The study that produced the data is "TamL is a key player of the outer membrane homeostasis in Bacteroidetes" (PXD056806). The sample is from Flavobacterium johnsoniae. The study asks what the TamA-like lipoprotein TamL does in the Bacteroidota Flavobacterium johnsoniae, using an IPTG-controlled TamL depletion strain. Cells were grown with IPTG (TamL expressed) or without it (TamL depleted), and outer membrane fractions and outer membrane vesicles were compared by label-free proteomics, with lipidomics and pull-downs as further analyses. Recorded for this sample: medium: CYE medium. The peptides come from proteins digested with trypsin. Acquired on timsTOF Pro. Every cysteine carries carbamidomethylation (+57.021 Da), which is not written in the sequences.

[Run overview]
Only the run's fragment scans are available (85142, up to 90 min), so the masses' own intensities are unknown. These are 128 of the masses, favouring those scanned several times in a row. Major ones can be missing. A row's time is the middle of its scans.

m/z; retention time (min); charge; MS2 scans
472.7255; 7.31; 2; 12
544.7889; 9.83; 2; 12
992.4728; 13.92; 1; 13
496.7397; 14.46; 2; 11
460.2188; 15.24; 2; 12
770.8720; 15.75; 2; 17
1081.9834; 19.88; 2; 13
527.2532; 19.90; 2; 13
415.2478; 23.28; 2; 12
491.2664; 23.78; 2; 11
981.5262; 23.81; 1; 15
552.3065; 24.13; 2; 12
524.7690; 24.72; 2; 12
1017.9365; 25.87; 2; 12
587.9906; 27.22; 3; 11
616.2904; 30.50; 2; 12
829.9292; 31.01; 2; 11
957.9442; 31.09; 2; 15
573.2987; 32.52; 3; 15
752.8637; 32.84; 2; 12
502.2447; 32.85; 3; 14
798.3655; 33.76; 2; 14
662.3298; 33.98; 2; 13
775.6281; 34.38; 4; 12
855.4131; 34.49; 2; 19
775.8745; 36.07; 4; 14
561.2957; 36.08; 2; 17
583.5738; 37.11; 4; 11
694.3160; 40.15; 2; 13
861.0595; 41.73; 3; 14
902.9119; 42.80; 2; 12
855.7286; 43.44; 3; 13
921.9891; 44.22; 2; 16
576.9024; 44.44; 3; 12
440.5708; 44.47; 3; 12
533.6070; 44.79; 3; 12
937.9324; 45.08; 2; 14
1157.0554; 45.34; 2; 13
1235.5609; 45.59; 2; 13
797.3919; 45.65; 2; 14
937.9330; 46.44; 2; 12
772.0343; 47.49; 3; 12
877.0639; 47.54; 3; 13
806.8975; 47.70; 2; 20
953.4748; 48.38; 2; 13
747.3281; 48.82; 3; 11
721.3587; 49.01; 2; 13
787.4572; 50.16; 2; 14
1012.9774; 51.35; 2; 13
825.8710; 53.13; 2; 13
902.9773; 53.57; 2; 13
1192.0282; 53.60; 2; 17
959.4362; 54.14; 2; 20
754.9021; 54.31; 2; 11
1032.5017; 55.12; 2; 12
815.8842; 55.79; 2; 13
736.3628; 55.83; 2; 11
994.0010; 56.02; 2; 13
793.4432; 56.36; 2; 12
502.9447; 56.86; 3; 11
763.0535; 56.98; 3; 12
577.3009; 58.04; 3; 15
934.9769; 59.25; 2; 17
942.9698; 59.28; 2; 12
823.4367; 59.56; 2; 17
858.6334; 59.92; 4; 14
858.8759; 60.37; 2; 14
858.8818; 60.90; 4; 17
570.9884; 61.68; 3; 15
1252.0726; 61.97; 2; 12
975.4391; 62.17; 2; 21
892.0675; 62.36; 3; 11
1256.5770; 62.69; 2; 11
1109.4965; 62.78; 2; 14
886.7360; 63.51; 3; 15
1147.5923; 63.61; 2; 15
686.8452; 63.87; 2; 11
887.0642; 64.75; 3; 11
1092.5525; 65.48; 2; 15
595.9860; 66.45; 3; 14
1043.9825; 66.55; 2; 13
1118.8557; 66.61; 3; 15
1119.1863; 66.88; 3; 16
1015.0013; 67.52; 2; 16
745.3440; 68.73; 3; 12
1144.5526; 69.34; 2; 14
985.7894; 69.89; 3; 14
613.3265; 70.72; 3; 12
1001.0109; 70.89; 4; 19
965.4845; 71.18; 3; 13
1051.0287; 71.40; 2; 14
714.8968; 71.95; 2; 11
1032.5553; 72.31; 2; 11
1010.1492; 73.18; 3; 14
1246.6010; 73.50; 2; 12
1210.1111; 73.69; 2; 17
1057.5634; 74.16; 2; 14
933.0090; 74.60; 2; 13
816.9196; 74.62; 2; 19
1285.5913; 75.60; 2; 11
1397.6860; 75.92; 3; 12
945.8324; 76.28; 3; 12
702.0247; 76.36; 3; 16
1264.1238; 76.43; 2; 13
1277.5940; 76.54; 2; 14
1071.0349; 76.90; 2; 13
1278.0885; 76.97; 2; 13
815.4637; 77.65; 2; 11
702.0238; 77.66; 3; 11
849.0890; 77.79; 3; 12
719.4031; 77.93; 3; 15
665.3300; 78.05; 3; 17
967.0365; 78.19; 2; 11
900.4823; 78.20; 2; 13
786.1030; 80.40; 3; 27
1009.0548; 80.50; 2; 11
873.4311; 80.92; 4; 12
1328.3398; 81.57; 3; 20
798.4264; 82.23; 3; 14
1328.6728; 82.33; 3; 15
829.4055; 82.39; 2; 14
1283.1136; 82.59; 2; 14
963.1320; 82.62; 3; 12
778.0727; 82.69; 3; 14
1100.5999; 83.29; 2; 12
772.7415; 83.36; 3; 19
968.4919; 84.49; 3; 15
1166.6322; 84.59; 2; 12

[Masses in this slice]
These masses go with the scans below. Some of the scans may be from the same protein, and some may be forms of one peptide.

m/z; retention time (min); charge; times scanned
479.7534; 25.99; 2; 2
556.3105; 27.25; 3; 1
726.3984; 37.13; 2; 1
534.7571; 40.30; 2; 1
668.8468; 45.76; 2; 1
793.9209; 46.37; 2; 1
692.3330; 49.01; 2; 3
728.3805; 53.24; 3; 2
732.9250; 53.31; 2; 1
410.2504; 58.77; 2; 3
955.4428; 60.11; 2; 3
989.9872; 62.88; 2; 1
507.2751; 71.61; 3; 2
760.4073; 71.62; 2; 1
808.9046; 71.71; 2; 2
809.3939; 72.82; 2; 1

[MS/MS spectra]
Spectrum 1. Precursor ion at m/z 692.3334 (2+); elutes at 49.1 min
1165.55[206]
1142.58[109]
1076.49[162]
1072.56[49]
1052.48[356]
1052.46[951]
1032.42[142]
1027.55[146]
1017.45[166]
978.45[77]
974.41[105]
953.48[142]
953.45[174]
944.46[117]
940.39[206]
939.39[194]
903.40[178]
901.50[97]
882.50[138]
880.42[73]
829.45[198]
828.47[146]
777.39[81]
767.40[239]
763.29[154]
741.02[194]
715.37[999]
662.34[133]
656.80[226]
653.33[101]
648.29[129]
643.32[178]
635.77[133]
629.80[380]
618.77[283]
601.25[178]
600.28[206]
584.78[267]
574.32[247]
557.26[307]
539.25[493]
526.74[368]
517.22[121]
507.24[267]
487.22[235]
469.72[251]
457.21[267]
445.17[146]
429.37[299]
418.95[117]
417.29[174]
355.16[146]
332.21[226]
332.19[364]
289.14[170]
Interpretation: AFIIENENYDR (prob. 98%)
Source protein: isochorismate synthase (Fjoh_4718, A5FAP5)
Interpreted peaks:
ion	m/z
b3	332.19
y8(2+)	526.74
b5	574.32
y10(2+)	656.80
y7	939.39
y7 M+1	940.39
y8	1052.46
b9-H2O	1076.49
y9	1165.55

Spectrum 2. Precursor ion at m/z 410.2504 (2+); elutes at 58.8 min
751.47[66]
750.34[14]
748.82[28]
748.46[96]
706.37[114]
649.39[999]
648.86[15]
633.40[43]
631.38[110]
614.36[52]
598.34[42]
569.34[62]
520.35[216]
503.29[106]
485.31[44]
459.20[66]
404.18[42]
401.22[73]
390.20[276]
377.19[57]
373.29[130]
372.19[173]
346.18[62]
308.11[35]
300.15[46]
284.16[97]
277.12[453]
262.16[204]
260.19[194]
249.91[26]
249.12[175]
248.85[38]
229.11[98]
Interpretation: AVEFLLK (prob. 99%)
Source protein: chitinase (SAMN05444388_102313, A0A1M5IZ07)
Interpreted peaks:
ion	m/z
EF-CO internal	249.12
y2	260.19
EF internal	277.12
b3	300.15
EFL-H2O internal	372.19
y3	373.29
EFL internal	390.20
EFLL internal	503.29
y4	520.35
y5-H2O	631.38
y5	649.39
y6	748.46

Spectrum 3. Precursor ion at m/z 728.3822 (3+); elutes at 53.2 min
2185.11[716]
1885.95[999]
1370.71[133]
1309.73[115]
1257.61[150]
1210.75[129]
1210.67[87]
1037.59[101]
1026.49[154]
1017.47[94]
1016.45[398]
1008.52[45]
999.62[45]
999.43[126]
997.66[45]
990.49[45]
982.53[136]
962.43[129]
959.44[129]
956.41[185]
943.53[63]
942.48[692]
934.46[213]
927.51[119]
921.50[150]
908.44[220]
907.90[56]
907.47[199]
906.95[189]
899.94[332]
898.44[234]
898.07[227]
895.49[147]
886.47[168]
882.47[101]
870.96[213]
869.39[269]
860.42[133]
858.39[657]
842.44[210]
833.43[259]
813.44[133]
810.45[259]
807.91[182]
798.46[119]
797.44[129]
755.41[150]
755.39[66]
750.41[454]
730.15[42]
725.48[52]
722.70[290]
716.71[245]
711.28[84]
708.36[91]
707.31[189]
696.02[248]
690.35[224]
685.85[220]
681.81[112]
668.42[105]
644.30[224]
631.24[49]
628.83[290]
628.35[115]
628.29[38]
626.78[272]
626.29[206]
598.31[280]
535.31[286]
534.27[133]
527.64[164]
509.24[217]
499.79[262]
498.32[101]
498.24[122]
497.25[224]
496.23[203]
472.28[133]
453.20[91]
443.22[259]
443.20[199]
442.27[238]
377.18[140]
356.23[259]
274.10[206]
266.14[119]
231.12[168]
Interpretation: VSLAEANKLQLGTMETANHR (prob. 90%)
Source protein: 4-deoxy-L-threo-5-hexosulose-uronate ketol-isomerase (kduI, A5FBZ2)
Interpreted peaks:
ion	m/z
NKL internal	356.23
EANK internal	443.22
y5	598.31
y12(2+)	685.85
p-NH3(3+)	722.70
b8	813.44
y15-H2O(2+)	833.43
y15(2+)	842.44
y7	858.39
b17-NH3(2+)	870.96
y16-NH3(2+)	898.44
y16(2+)	906.95
y17(2+)	942.48
y8	959.44
y18-NH3(2+)	990.49
y9-NH3	999.43
y9	1016.45
y11	1257.61

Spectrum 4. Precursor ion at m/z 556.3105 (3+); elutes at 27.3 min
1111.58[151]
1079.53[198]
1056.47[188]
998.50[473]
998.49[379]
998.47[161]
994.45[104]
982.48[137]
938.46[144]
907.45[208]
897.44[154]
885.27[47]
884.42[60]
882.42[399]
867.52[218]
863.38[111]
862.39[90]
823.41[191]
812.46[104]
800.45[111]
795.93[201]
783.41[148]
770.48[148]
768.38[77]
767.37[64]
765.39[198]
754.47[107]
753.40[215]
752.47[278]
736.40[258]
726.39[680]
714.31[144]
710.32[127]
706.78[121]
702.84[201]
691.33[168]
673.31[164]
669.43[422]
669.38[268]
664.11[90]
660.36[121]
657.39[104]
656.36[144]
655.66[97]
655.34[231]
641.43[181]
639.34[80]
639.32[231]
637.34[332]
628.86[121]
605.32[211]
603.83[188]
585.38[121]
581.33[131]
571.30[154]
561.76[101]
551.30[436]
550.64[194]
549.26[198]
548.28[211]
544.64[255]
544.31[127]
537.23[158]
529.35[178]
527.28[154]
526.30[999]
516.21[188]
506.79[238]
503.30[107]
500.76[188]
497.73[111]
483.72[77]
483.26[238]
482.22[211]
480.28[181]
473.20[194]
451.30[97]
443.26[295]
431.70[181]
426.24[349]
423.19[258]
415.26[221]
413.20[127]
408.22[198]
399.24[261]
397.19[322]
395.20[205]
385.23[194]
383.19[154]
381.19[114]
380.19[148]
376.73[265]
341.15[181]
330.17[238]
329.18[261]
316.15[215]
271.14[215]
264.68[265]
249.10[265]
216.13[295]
Interpretation: SKNIILTNQEIEHK (prob. 99%)
Source protein: Pyrimidine operon attenuation protein / uracil phosphoribosyltransferase (SAMN05444388_10330, A0A1M5KED1)
Interpreted peaks:
ion	m/z
b2	216.13
b3	330.17
b7-H2O(2+)	376.73
IEH internal	380.19
y6-H2O(2+)	383.19
y3-H2O	395.20
a4	415.26
b4-NH3	426.24
b4	443.26
b9(2+)	506.79
y4	526.30
p-NH3(3+)	550.64
y10-H2O(2+)	603.83
y5-H2O	637.34
a6	641.43
y5	655.34
y11(2+)	669.38
b6	669.43
y12(2+)	726.39
b7-H2O	752.47
y6-H2O	765.39
b7	770.48
y6	783.41
y7	897.44
y8	998.49
y9	1111.58

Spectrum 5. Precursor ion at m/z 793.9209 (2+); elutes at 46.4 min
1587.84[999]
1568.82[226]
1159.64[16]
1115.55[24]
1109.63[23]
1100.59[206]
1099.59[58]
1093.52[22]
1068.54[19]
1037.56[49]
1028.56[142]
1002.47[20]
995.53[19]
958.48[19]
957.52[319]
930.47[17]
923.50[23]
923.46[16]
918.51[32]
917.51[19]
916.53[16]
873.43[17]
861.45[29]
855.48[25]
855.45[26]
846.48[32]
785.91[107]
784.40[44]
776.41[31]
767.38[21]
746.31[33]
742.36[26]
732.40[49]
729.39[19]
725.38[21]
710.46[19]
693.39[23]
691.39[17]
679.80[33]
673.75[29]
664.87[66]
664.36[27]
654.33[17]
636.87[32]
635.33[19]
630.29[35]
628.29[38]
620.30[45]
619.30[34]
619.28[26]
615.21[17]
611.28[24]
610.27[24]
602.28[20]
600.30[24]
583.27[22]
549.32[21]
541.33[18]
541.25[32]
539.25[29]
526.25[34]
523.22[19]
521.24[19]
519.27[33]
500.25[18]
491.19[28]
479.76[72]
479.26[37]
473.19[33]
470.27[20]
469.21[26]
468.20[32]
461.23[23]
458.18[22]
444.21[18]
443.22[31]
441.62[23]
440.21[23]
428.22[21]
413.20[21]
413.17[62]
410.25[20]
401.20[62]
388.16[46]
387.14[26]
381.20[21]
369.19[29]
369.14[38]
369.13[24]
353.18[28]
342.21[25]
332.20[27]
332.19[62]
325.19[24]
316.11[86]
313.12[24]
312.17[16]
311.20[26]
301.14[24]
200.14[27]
Interpretation: EEGIKNALLSAENAK (prob. 90%)
Source protein: ATP synthase subunit b (atpF, A5FL32)
Interpreted peaks:
ion	m/z
y2-H2O	200.14
b3	316.11
y3	332.20
y4-H2O	443.22
y4-NH3	444.21
y4	461.23
y6-NH3	602.28
y6	619.30
y14(2+)	729.39
y7	732.40
b7	742.36
b8	855.45
b10-H2O	1037.56

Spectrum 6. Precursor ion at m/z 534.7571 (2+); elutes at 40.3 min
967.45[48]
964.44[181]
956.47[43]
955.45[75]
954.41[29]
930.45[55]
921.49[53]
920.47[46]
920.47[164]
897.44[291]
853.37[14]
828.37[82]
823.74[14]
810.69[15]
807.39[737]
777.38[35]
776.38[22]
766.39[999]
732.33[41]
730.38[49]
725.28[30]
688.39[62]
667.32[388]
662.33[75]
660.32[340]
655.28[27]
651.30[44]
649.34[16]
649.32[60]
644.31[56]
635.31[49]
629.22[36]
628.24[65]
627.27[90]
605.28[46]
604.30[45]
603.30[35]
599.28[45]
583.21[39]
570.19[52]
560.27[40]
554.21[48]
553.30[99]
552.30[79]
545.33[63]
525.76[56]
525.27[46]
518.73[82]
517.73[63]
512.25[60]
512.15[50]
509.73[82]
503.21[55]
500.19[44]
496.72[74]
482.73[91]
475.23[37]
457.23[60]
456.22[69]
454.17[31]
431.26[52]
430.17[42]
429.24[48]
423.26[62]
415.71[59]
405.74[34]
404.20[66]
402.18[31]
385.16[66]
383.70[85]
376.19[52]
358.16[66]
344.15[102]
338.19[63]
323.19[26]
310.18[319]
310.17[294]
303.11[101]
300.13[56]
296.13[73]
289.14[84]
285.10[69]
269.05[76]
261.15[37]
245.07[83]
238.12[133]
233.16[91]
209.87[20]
Interpretation: NGMVDEIYK (prob. 99%)
Source protein: chitinase (SAMN05444388_102313, A0A1M5IZ07)
Interpreted peaks:
ion	m/z
b3-H2O	285.10
b3	303.11
y2	310.18
y6(2+)	383.70
b4-NH3	385.16
b4	402.18
y3	423.26
p-H2O(2+)	525.76
y4	552.30
b6-H2O	628.24
b6-NH3	629.22
y5-H2O	649.32
y5	667.32
y6	766.39
y7	897.44
Probably mixed in: FLFGQHYR, charge 2, m/z 534.27; its peaks: y4 603.30, y5 660.32, y6 807.39, y7 920.47

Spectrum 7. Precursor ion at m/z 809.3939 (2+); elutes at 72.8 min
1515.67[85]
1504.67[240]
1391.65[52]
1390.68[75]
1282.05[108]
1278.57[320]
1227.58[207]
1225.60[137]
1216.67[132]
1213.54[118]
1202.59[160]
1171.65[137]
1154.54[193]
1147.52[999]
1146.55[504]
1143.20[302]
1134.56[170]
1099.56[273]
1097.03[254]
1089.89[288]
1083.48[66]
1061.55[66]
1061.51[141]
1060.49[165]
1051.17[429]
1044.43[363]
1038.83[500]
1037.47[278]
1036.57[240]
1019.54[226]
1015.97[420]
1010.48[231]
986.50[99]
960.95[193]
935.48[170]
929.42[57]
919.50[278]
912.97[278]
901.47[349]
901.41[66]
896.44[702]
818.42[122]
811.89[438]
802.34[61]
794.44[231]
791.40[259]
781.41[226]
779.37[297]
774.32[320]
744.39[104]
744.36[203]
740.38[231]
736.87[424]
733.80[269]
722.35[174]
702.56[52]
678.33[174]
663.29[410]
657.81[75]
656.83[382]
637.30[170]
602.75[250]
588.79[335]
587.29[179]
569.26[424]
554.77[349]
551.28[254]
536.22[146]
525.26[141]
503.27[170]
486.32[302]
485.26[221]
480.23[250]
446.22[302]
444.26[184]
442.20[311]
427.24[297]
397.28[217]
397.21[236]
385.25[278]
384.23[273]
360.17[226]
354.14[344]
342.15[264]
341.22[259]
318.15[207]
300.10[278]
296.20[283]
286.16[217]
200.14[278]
Interpretation: INIMSYDLVN(+0.98)GYSK (prob. 55%)
Source protein: chitinase (SAMN05444388_102313, A0A1M5IZ07), if the peptide is right
Interpreted peaks:
ion	m/z
a2	200.14
b3	341.22
y3	397.21
y5	569.26
b6	722.35
y7	781.41
y8	896.44
y10	1146.55
b10-NH3	1147.52
y12	1390.68
y13	1504.67

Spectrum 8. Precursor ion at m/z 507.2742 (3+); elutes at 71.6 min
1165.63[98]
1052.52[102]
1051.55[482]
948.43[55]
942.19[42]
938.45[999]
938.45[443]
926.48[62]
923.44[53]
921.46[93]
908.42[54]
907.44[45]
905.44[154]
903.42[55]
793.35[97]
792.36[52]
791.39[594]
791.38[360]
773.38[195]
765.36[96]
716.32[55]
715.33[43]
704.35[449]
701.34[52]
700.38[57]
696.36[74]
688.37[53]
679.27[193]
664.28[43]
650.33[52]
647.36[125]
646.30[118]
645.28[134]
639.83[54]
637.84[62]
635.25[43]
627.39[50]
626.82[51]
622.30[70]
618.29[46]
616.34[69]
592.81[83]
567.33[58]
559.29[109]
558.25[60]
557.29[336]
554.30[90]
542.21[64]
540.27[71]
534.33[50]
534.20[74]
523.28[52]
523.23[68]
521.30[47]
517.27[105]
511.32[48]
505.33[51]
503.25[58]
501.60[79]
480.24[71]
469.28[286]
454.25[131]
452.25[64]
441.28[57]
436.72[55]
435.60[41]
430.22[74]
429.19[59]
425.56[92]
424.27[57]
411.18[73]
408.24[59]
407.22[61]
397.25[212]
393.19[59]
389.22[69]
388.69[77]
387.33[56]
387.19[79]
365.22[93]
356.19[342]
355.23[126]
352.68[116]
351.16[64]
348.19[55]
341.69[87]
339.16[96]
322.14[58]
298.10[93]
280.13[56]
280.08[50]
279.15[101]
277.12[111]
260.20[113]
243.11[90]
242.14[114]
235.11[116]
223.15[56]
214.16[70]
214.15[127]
Interpretation: LNQIIFSFCHLK (prob. 99%)
Source protein: chitinase (SAMN05444388_102313, A0A1M5IZ07)
Interpreted peaks:
ion	m/z
FS internal	235.11
NQ internal	243.11
y2	260.20
y4(2+)	279.15
CH internal	298.10
b3-NH3	339.16
IFS internal	348.19
y5(2+)	352.68
QII internal	355.23
b3	356.19
y6-H2O(2+)	387.19
y3	397.25
a4	441.28
b4-NH3	452.25
b4	469.28
p-NH3(3+)	501.60
y8-H2O(2+)	517.27
FSFC internal	542.21
y4	557.29
FCHL internal	558.25
b10-NH3(2+)	622.30
y10-H2O(2+)	637.84
y5	704.35
y6-H2O	773.38
y6	791.38
y7	938.45
y8	1051.55

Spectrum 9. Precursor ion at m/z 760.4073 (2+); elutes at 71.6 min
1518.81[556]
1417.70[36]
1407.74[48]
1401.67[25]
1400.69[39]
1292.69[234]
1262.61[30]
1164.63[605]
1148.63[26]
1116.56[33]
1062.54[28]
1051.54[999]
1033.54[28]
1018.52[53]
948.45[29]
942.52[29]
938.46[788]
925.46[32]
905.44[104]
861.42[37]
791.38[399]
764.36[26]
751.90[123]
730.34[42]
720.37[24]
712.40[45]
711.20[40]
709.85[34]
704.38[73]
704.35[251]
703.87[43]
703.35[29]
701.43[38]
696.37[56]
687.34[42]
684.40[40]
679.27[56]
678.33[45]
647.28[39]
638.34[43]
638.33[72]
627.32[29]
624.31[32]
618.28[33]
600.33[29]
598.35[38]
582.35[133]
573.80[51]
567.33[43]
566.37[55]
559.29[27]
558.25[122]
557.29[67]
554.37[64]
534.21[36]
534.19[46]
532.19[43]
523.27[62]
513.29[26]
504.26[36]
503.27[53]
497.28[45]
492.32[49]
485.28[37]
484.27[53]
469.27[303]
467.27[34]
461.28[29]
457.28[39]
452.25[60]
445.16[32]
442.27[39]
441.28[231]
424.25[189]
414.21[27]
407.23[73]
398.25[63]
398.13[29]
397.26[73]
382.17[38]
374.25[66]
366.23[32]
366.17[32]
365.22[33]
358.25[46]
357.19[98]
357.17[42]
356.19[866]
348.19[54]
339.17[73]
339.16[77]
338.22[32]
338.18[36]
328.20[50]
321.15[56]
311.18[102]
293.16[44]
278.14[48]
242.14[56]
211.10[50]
Same neutral mass as scan 8, at another charge and at about the same time. Recurring here: scan 8's b3, b4, y3, y4, y5, y6, y7 and y8.
Interpretation: LNQIIFSFCHLK (prob. 99%)
Source protein: chitinase (SAMN05444388_102313, A0A1M5IZ07)
Interpreted peaks:
ion	m/z
a3	328.20
b3-H2O	338.18
b3-NH3	339.17
IFS internal	348.19
b3	356.19
y3	397.26
a4	441.28
b4-NH3	452.25
IIFS internal	461.28
b4	469.27
a5	554.37
y4	557.29
FCHL internal	558.25
y9-H2O(2+)	573.80
b5	582.35
y10-NH3(2+)	638.33
y5-NH3	687.34
y11(2+)	703.87
y5	704.35
b6-NH3	712.40
p-NH3(2+)	751.90
y6	791.38
y7	938.46
y8-H2O	1033.54
y8	1051.54
y9	1164.63
y10	1292.69

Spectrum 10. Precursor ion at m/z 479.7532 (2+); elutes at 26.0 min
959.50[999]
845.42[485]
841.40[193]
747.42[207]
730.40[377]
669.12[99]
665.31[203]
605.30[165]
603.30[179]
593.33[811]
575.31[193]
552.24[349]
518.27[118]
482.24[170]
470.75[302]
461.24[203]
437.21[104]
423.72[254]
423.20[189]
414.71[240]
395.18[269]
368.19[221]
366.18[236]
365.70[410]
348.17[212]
Interpretation: IDHIGEFK (prob. 99%)
Source protein: Uncharacterized protein (Fjoh_2669, A5FGG9)
Interpreted peaks:
ion	m/z
b3-H2O	348.17
y6(2+)	365.70
b3	366.18
DHIG internal	423.20
HIGE internal	437.21
p-H2O(2+)	470.75
b5-H2O	518.27
y5-H2O	575.31
y5	593.33
b6	665.31
y6	730.40
y7	845.42

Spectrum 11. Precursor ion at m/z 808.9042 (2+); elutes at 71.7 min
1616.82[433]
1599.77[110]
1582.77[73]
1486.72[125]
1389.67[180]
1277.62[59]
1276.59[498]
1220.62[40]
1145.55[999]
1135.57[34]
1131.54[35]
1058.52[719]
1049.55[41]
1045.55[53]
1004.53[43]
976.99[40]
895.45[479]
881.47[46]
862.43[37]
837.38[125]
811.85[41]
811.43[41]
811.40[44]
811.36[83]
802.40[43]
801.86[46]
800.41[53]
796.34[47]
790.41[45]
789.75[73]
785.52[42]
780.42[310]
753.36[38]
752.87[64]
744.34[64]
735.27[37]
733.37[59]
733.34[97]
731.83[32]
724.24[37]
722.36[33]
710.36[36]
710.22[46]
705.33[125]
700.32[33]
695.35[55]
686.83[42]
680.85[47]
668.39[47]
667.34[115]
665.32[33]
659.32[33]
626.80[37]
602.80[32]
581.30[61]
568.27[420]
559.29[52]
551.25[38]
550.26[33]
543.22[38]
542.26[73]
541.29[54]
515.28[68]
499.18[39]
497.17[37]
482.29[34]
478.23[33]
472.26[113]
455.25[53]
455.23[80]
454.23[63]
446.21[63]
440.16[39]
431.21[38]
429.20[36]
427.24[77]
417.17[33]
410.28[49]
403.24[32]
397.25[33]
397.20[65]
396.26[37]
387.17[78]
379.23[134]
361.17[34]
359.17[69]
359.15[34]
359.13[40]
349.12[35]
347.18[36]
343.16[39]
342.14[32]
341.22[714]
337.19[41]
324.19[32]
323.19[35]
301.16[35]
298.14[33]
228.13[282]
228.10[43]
Interpretation: INIMSYDLVNGYSK (prob. 98%)
Source protein: chitinase (SAMN05444388_102313, A0A1M5IZ07)
Interpreted peaks:
ion	m/z
b2	228.13
b3-NH3	324.19
b3	341.22
NIM internal	359.17
y3	397.20
y4	454.23
b4-NH3	455.23
b4	472.26
MSYD internal	497.17
b5-H2O	541.29
b5-NH3	542.26
y5-H2O	550.26
y5-NH3	551.25
b5	559.29
y5	568.27
y6	667.34
y12-NH3(2+)	686.83
b6-NH3	705.33
b6	722.36
y7	780.42
b7	837.38
y8	895.45
b9	1049.55
y9	1058.52
y10	1145.55
b11	1220.62
y11	1276.59
y12	1389.67

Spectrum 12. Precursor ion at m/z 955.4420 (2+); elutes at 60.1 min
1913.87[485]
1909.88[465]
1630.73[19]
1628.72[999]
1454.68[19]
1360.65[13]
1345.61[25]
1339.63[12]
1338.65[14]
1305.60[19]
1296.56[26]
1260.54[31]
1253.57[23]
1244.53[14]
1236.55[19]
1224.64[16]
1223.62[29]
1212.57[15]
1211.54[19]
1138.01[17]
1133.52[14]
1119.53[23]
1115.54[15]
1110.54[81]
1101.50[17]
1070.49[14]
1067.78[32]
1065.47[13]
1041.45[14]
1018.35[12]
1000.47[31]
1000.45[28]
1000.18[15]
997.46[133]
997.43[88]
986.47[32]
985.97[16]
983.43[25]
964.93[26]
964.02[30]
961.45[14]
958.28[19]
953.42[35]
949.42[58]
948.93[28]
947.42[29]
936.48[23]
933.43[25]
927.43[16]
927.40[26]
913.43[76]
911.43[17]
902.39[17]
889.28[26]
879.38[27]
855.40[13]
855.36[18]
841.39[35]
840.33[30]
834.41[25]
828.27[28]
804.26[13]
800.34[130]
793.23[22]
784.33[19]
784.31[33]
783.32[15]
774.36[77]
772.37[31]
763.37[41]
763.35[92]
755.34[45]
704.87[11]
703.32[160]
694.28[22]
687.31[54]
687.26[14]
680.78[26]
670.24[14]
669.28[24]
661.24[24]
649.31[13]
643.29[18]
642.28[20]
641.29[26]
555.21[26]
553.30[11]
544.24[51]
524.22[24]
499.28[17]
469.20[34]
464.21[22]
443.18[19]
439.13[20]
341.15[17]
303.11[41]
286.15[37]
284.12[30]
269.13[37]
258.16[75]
Interpretation: VENNDDIISFNVSDNSK (prob. 90%)
Source protein: Uncharacterized protein (Fjoh_2669, A5FGG9)
Interpreted peaks:
ion	m/z
b5-NH3	555.21
y6	649.31
b6-NH3	670.24
b6	687.26
y7	763.37
b7-NH3	783.32
b7	800.34
y15(2+)	841.39
b8	913.43
b9-NH3	983.43
y9	997.46
b9	1000.45
y10	1110.54
y11	1223.62
b11-NH3	1244.53
y12	1338.65
b12	1360.65
p	1909.88

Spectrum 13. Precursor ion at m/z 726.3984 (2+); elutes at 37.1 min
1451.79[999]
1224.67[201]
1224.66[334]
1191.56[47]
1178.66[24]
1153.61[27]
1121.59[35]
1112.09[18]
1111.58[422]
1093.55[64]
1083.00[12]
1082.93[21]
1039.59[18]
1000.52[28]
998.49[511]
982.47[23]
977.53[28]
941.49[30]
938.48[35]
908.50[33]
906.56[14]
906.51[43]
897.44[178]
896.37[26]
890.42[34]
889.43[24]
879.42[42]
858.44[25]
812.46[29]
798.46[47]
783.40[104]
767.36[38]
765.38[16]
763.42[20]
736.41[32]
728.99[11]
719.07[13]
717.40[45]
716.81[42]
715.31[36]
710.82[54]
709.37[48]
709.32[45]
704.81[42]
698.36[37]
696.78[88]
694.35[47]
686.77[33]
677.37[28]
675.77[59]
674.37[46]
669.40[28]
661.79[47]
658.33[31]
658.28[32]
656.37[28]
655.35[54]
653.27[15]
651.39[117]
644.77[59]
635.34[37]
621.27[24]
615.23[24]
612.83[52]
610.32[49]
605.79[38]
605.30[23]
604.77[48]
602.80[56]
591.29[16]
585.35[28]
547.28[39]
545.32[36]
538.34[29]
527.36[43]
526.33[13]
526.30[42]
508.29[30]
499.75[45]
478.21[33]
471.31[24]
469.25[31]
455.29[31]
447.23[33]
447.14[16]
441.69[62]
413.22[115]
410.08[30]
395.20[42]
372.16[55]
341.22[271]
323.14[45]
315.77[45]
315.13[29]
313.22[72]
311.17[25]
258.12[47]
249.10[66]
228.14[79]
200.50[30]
Compared with scan 4, the neutral mass is about 215.13 Da lighter. Recurring here: scan 4's y4, y5, y6, y7, y8 and y9. Moved by the same mass: scan 4's b4 to 228.14 (b2 here).
Interpretation: NIILTNQEIEHK (prob. 99%)
Source protein: Pyrimidine operon attenuation protein / uracil phosphoribosyltransferase (SAMN05444388_10330, A0A1M5KED1)
Interpreted peaks:
ion	m/z
b2	228.14
a3	313.22
b3	341.22
NQE internal	372.16
y3-H2O	395.20
y3	413.22
y8(2+)	499.75
y4-H2O	508.29
y4	526.30
y9-H2O(2+)	547.28
y10(2+)	612.83
b6-H2O	651.39
y5	655.35
b6	669.40
p-H2O(2+)	717.40
y6-H2O	765.38
y6	783.40
y7-H2O	879.42
y7	897.44
b8-H2O	908.50
y8	998.49
b9	1039.59
y9-H2O	1093.55
y9	1111.58
y10	1224.66
p	1451.79

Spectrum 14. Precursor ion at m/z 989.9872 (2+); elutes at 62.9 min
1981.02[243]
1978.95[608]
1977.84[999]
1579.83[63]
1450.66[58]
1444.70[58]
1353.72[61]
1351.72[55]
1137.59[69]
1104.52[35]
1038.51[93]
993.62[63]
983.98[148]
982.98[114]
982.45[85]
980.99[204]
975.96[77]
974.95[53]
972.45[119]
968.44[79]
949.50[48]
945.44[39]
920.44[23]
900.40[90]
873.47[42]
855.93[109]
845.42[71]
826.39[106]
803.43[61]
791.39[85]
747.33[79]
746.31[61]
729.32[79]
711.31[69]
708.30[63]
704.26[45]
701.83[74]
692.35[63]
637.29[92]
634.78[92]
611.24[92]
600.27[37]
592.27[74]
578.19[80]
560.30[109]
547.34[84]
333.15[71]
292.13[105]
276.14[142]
Interpretation: GDVQNNTLTYALEVQDAK (prob. 90%)
Source protein: Translocation and assembly module TamB C-terminal domain-containing protein (Fjoh_1899, A5FIP0)
Interpreted peaks:
ion	m/z
y5	560.30
b6-NH3	611.24
b7-H2O	711.31
b7	729.32
y15-H2O(2+)	845.42
y8	873.47
p-H2O(2+)	980.99
y10	1137.59
y12	1351.72
y14	1579.83

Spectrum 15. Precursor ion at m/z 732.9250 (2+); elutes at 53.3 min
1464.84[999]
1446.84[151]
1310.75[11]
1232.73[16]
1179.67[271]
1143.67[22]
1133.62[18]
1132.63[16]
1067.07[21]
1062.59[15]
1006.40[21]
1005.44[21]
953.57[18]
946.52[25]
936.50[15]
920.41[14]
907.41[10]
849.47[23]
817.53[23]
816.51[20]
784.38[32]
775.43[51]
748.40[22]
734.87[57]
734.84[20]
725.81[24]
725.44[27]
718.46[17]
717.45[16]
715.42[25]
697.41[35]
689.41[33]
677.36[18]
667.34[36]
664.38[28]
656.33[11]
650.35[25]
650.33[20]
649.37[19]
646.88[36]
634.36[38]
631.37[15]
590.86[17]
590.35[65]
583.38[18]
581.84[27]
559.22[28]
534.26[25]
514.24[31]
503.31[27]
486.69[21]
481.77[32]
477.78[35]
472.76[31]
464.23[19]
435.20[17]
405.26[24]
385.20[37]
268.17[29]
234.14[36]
Interpretation: ATLPEHVTLVAVSK (prob. 99%)
Source protein: Pyridoxal phosphate homeostasis protein (SAMN05444388_104129, A0A1M5MDT1)
Interpreted peaks:
ion	m/z
y2	234.14
b3-H2O	268.17
b9-H2O(2+)	472.76
b9(2+)	481.77
y5	503.31
y11(2+)	590.35
y12(2+)	646.88
PEHVTL internal	677.36
y13(2+)	697.41
y7	717.45
b7	748.40
y8	816.51
y9	953.57
b11	1132.63
y11	1179.67
p	1464.84

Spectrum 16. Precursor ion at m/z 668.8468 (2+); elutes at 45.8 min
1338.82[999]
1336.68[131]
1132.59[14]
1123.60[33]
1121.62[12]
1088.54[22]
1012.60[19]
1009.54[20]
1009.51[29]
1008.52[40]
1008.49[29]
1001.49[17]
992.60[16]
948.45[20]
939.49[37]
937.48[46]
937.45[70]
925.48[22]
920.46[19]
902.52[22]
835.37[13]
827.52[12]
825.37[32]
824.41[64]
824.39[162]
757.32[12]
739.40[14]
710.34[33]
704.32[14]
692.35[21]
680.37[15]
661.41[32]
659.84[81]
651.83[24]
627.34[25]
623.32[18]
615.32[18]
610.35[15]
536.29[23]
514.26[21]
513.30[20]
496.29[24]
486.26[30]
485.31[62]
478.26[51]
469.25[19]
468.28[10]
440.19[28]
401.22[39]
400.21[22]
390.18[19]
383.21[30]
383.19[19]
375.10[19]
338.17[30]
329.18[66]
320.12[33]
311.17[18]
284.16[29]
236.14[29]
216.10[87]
Interpretation: TNLALNSSFGNAK (prob. 99%)
Source protein: Translocation and assembly module TamB C-terminal domain-containing protein (Fjoh_1899, A5FIP0)
Interpreted peaks:
ion	m/z
b2	216.10
b3-H2O	311.17
b3	329.18
b4-NH3	383.19
FGNA internal	390.18
b4	400.21
y9(2+)	469.25
a5	485.31
b5	513.30
y5	536.29
y6	623.32
b6	627.34
p-H2O(2+)	659.84
y7-H2O	692.35
y7	710.34
y8	824.39
y9-NH3	920.46
y9	937.48
y10	1008.52
y11	1121.62
p	1336.68

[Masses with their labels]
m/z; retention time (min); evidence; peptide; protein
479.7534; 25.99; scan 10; IDHIGEFK; Uncharacterized protein (A5FGG9)
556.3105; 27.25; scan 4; SKNIILTNQEIEHK; Pyrimidine operon attenuation protein / uracil phosphoribosyltransferase (A0A1M5KED1)
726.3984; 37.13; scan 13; NIILTNQEIEHK; Pyrimidine operon attenuation protein / uracil phosphoribosyltransferase (A0A1M5KED1)
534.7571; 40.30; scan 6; NGMVDEIYK; chitinase (A0A1M5IZ07)
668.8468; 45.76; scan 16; TNLALNSSFGNAK; Translocation and assembly module TamB C-terminal domain-containing protein (A5FIP0)
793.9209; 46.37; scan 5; EEGIKNALLSAENAK; atpF
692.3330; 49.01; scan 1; AFIIENENYDR; isochorismate synthase (A5FAP5)
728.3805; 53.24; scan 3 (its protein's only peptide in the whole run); VSLAEANKLQLGTMETANHR; kduI (rests on one peptide)
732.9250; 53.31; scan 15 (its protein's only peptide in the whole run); ATLPEHVTLVAVSK; Pyridoxal phosphate homeostasis protein (A0A1M5MDT1) (rests on one peptide)
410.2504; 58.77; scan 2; AVEFLLK; chitinase (A0A1M5IZ07)
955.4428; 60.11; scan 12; VENNDDIISFNVSDNSK; Uncharacterized protein (A5FGG9)
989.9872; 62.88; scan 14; GDVQNNTLTYALEVQDAK; Translocation and assembly module TamB C-terminal domain-containing protein (A5FIP0)
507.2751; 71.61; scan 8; LNQIIFSFCHLK; chitinase (A0A1M5IZ07)
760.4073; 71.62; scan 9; LNQIIFSFCHLK; chitinase (A0A1M5IZ07)
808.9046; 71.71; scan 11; INIMSYDLVNGYSK; chitinase (A0A1M5IZ07)
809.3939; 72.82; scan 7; INIMSYDLVN(+0.98)GYSK (uncertain); chitinase (A0A1M5IZ07), if the peptide is right

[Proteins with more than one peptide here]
- Scans 2, 6, 8, 9 and 11: 4 peptides of chitinase (SAMN05444388_102313, A0A1M5IZ07). These scans cover residues 48-59, 200-213, 234-240 and 351-359 of its 364 residues. Scan 7 may belong here too.
- Scans 4 and 13: 2 peptides of Pyrimidine operon attenuation protein / uracil phosphoribosyltransferase (SAMN05444388_10330, A0A1M5KED1). These scans cover residues 2-15 of its 166 residues.
- Scans 10 and 12: 2 peptides of Uncharacterized protein (Fjoh_2669, A5FGG9). These scans cover residues 26-33 and 42-58 of its 131 residues.
- Scans 14 and 16: 2 peptides of Translocation and assembly module TamB C-terminal domain-containing protein (Fjoh_1899, A5FIP0). These scans cover residues 570-582 and 910-927 of its 1699 residues.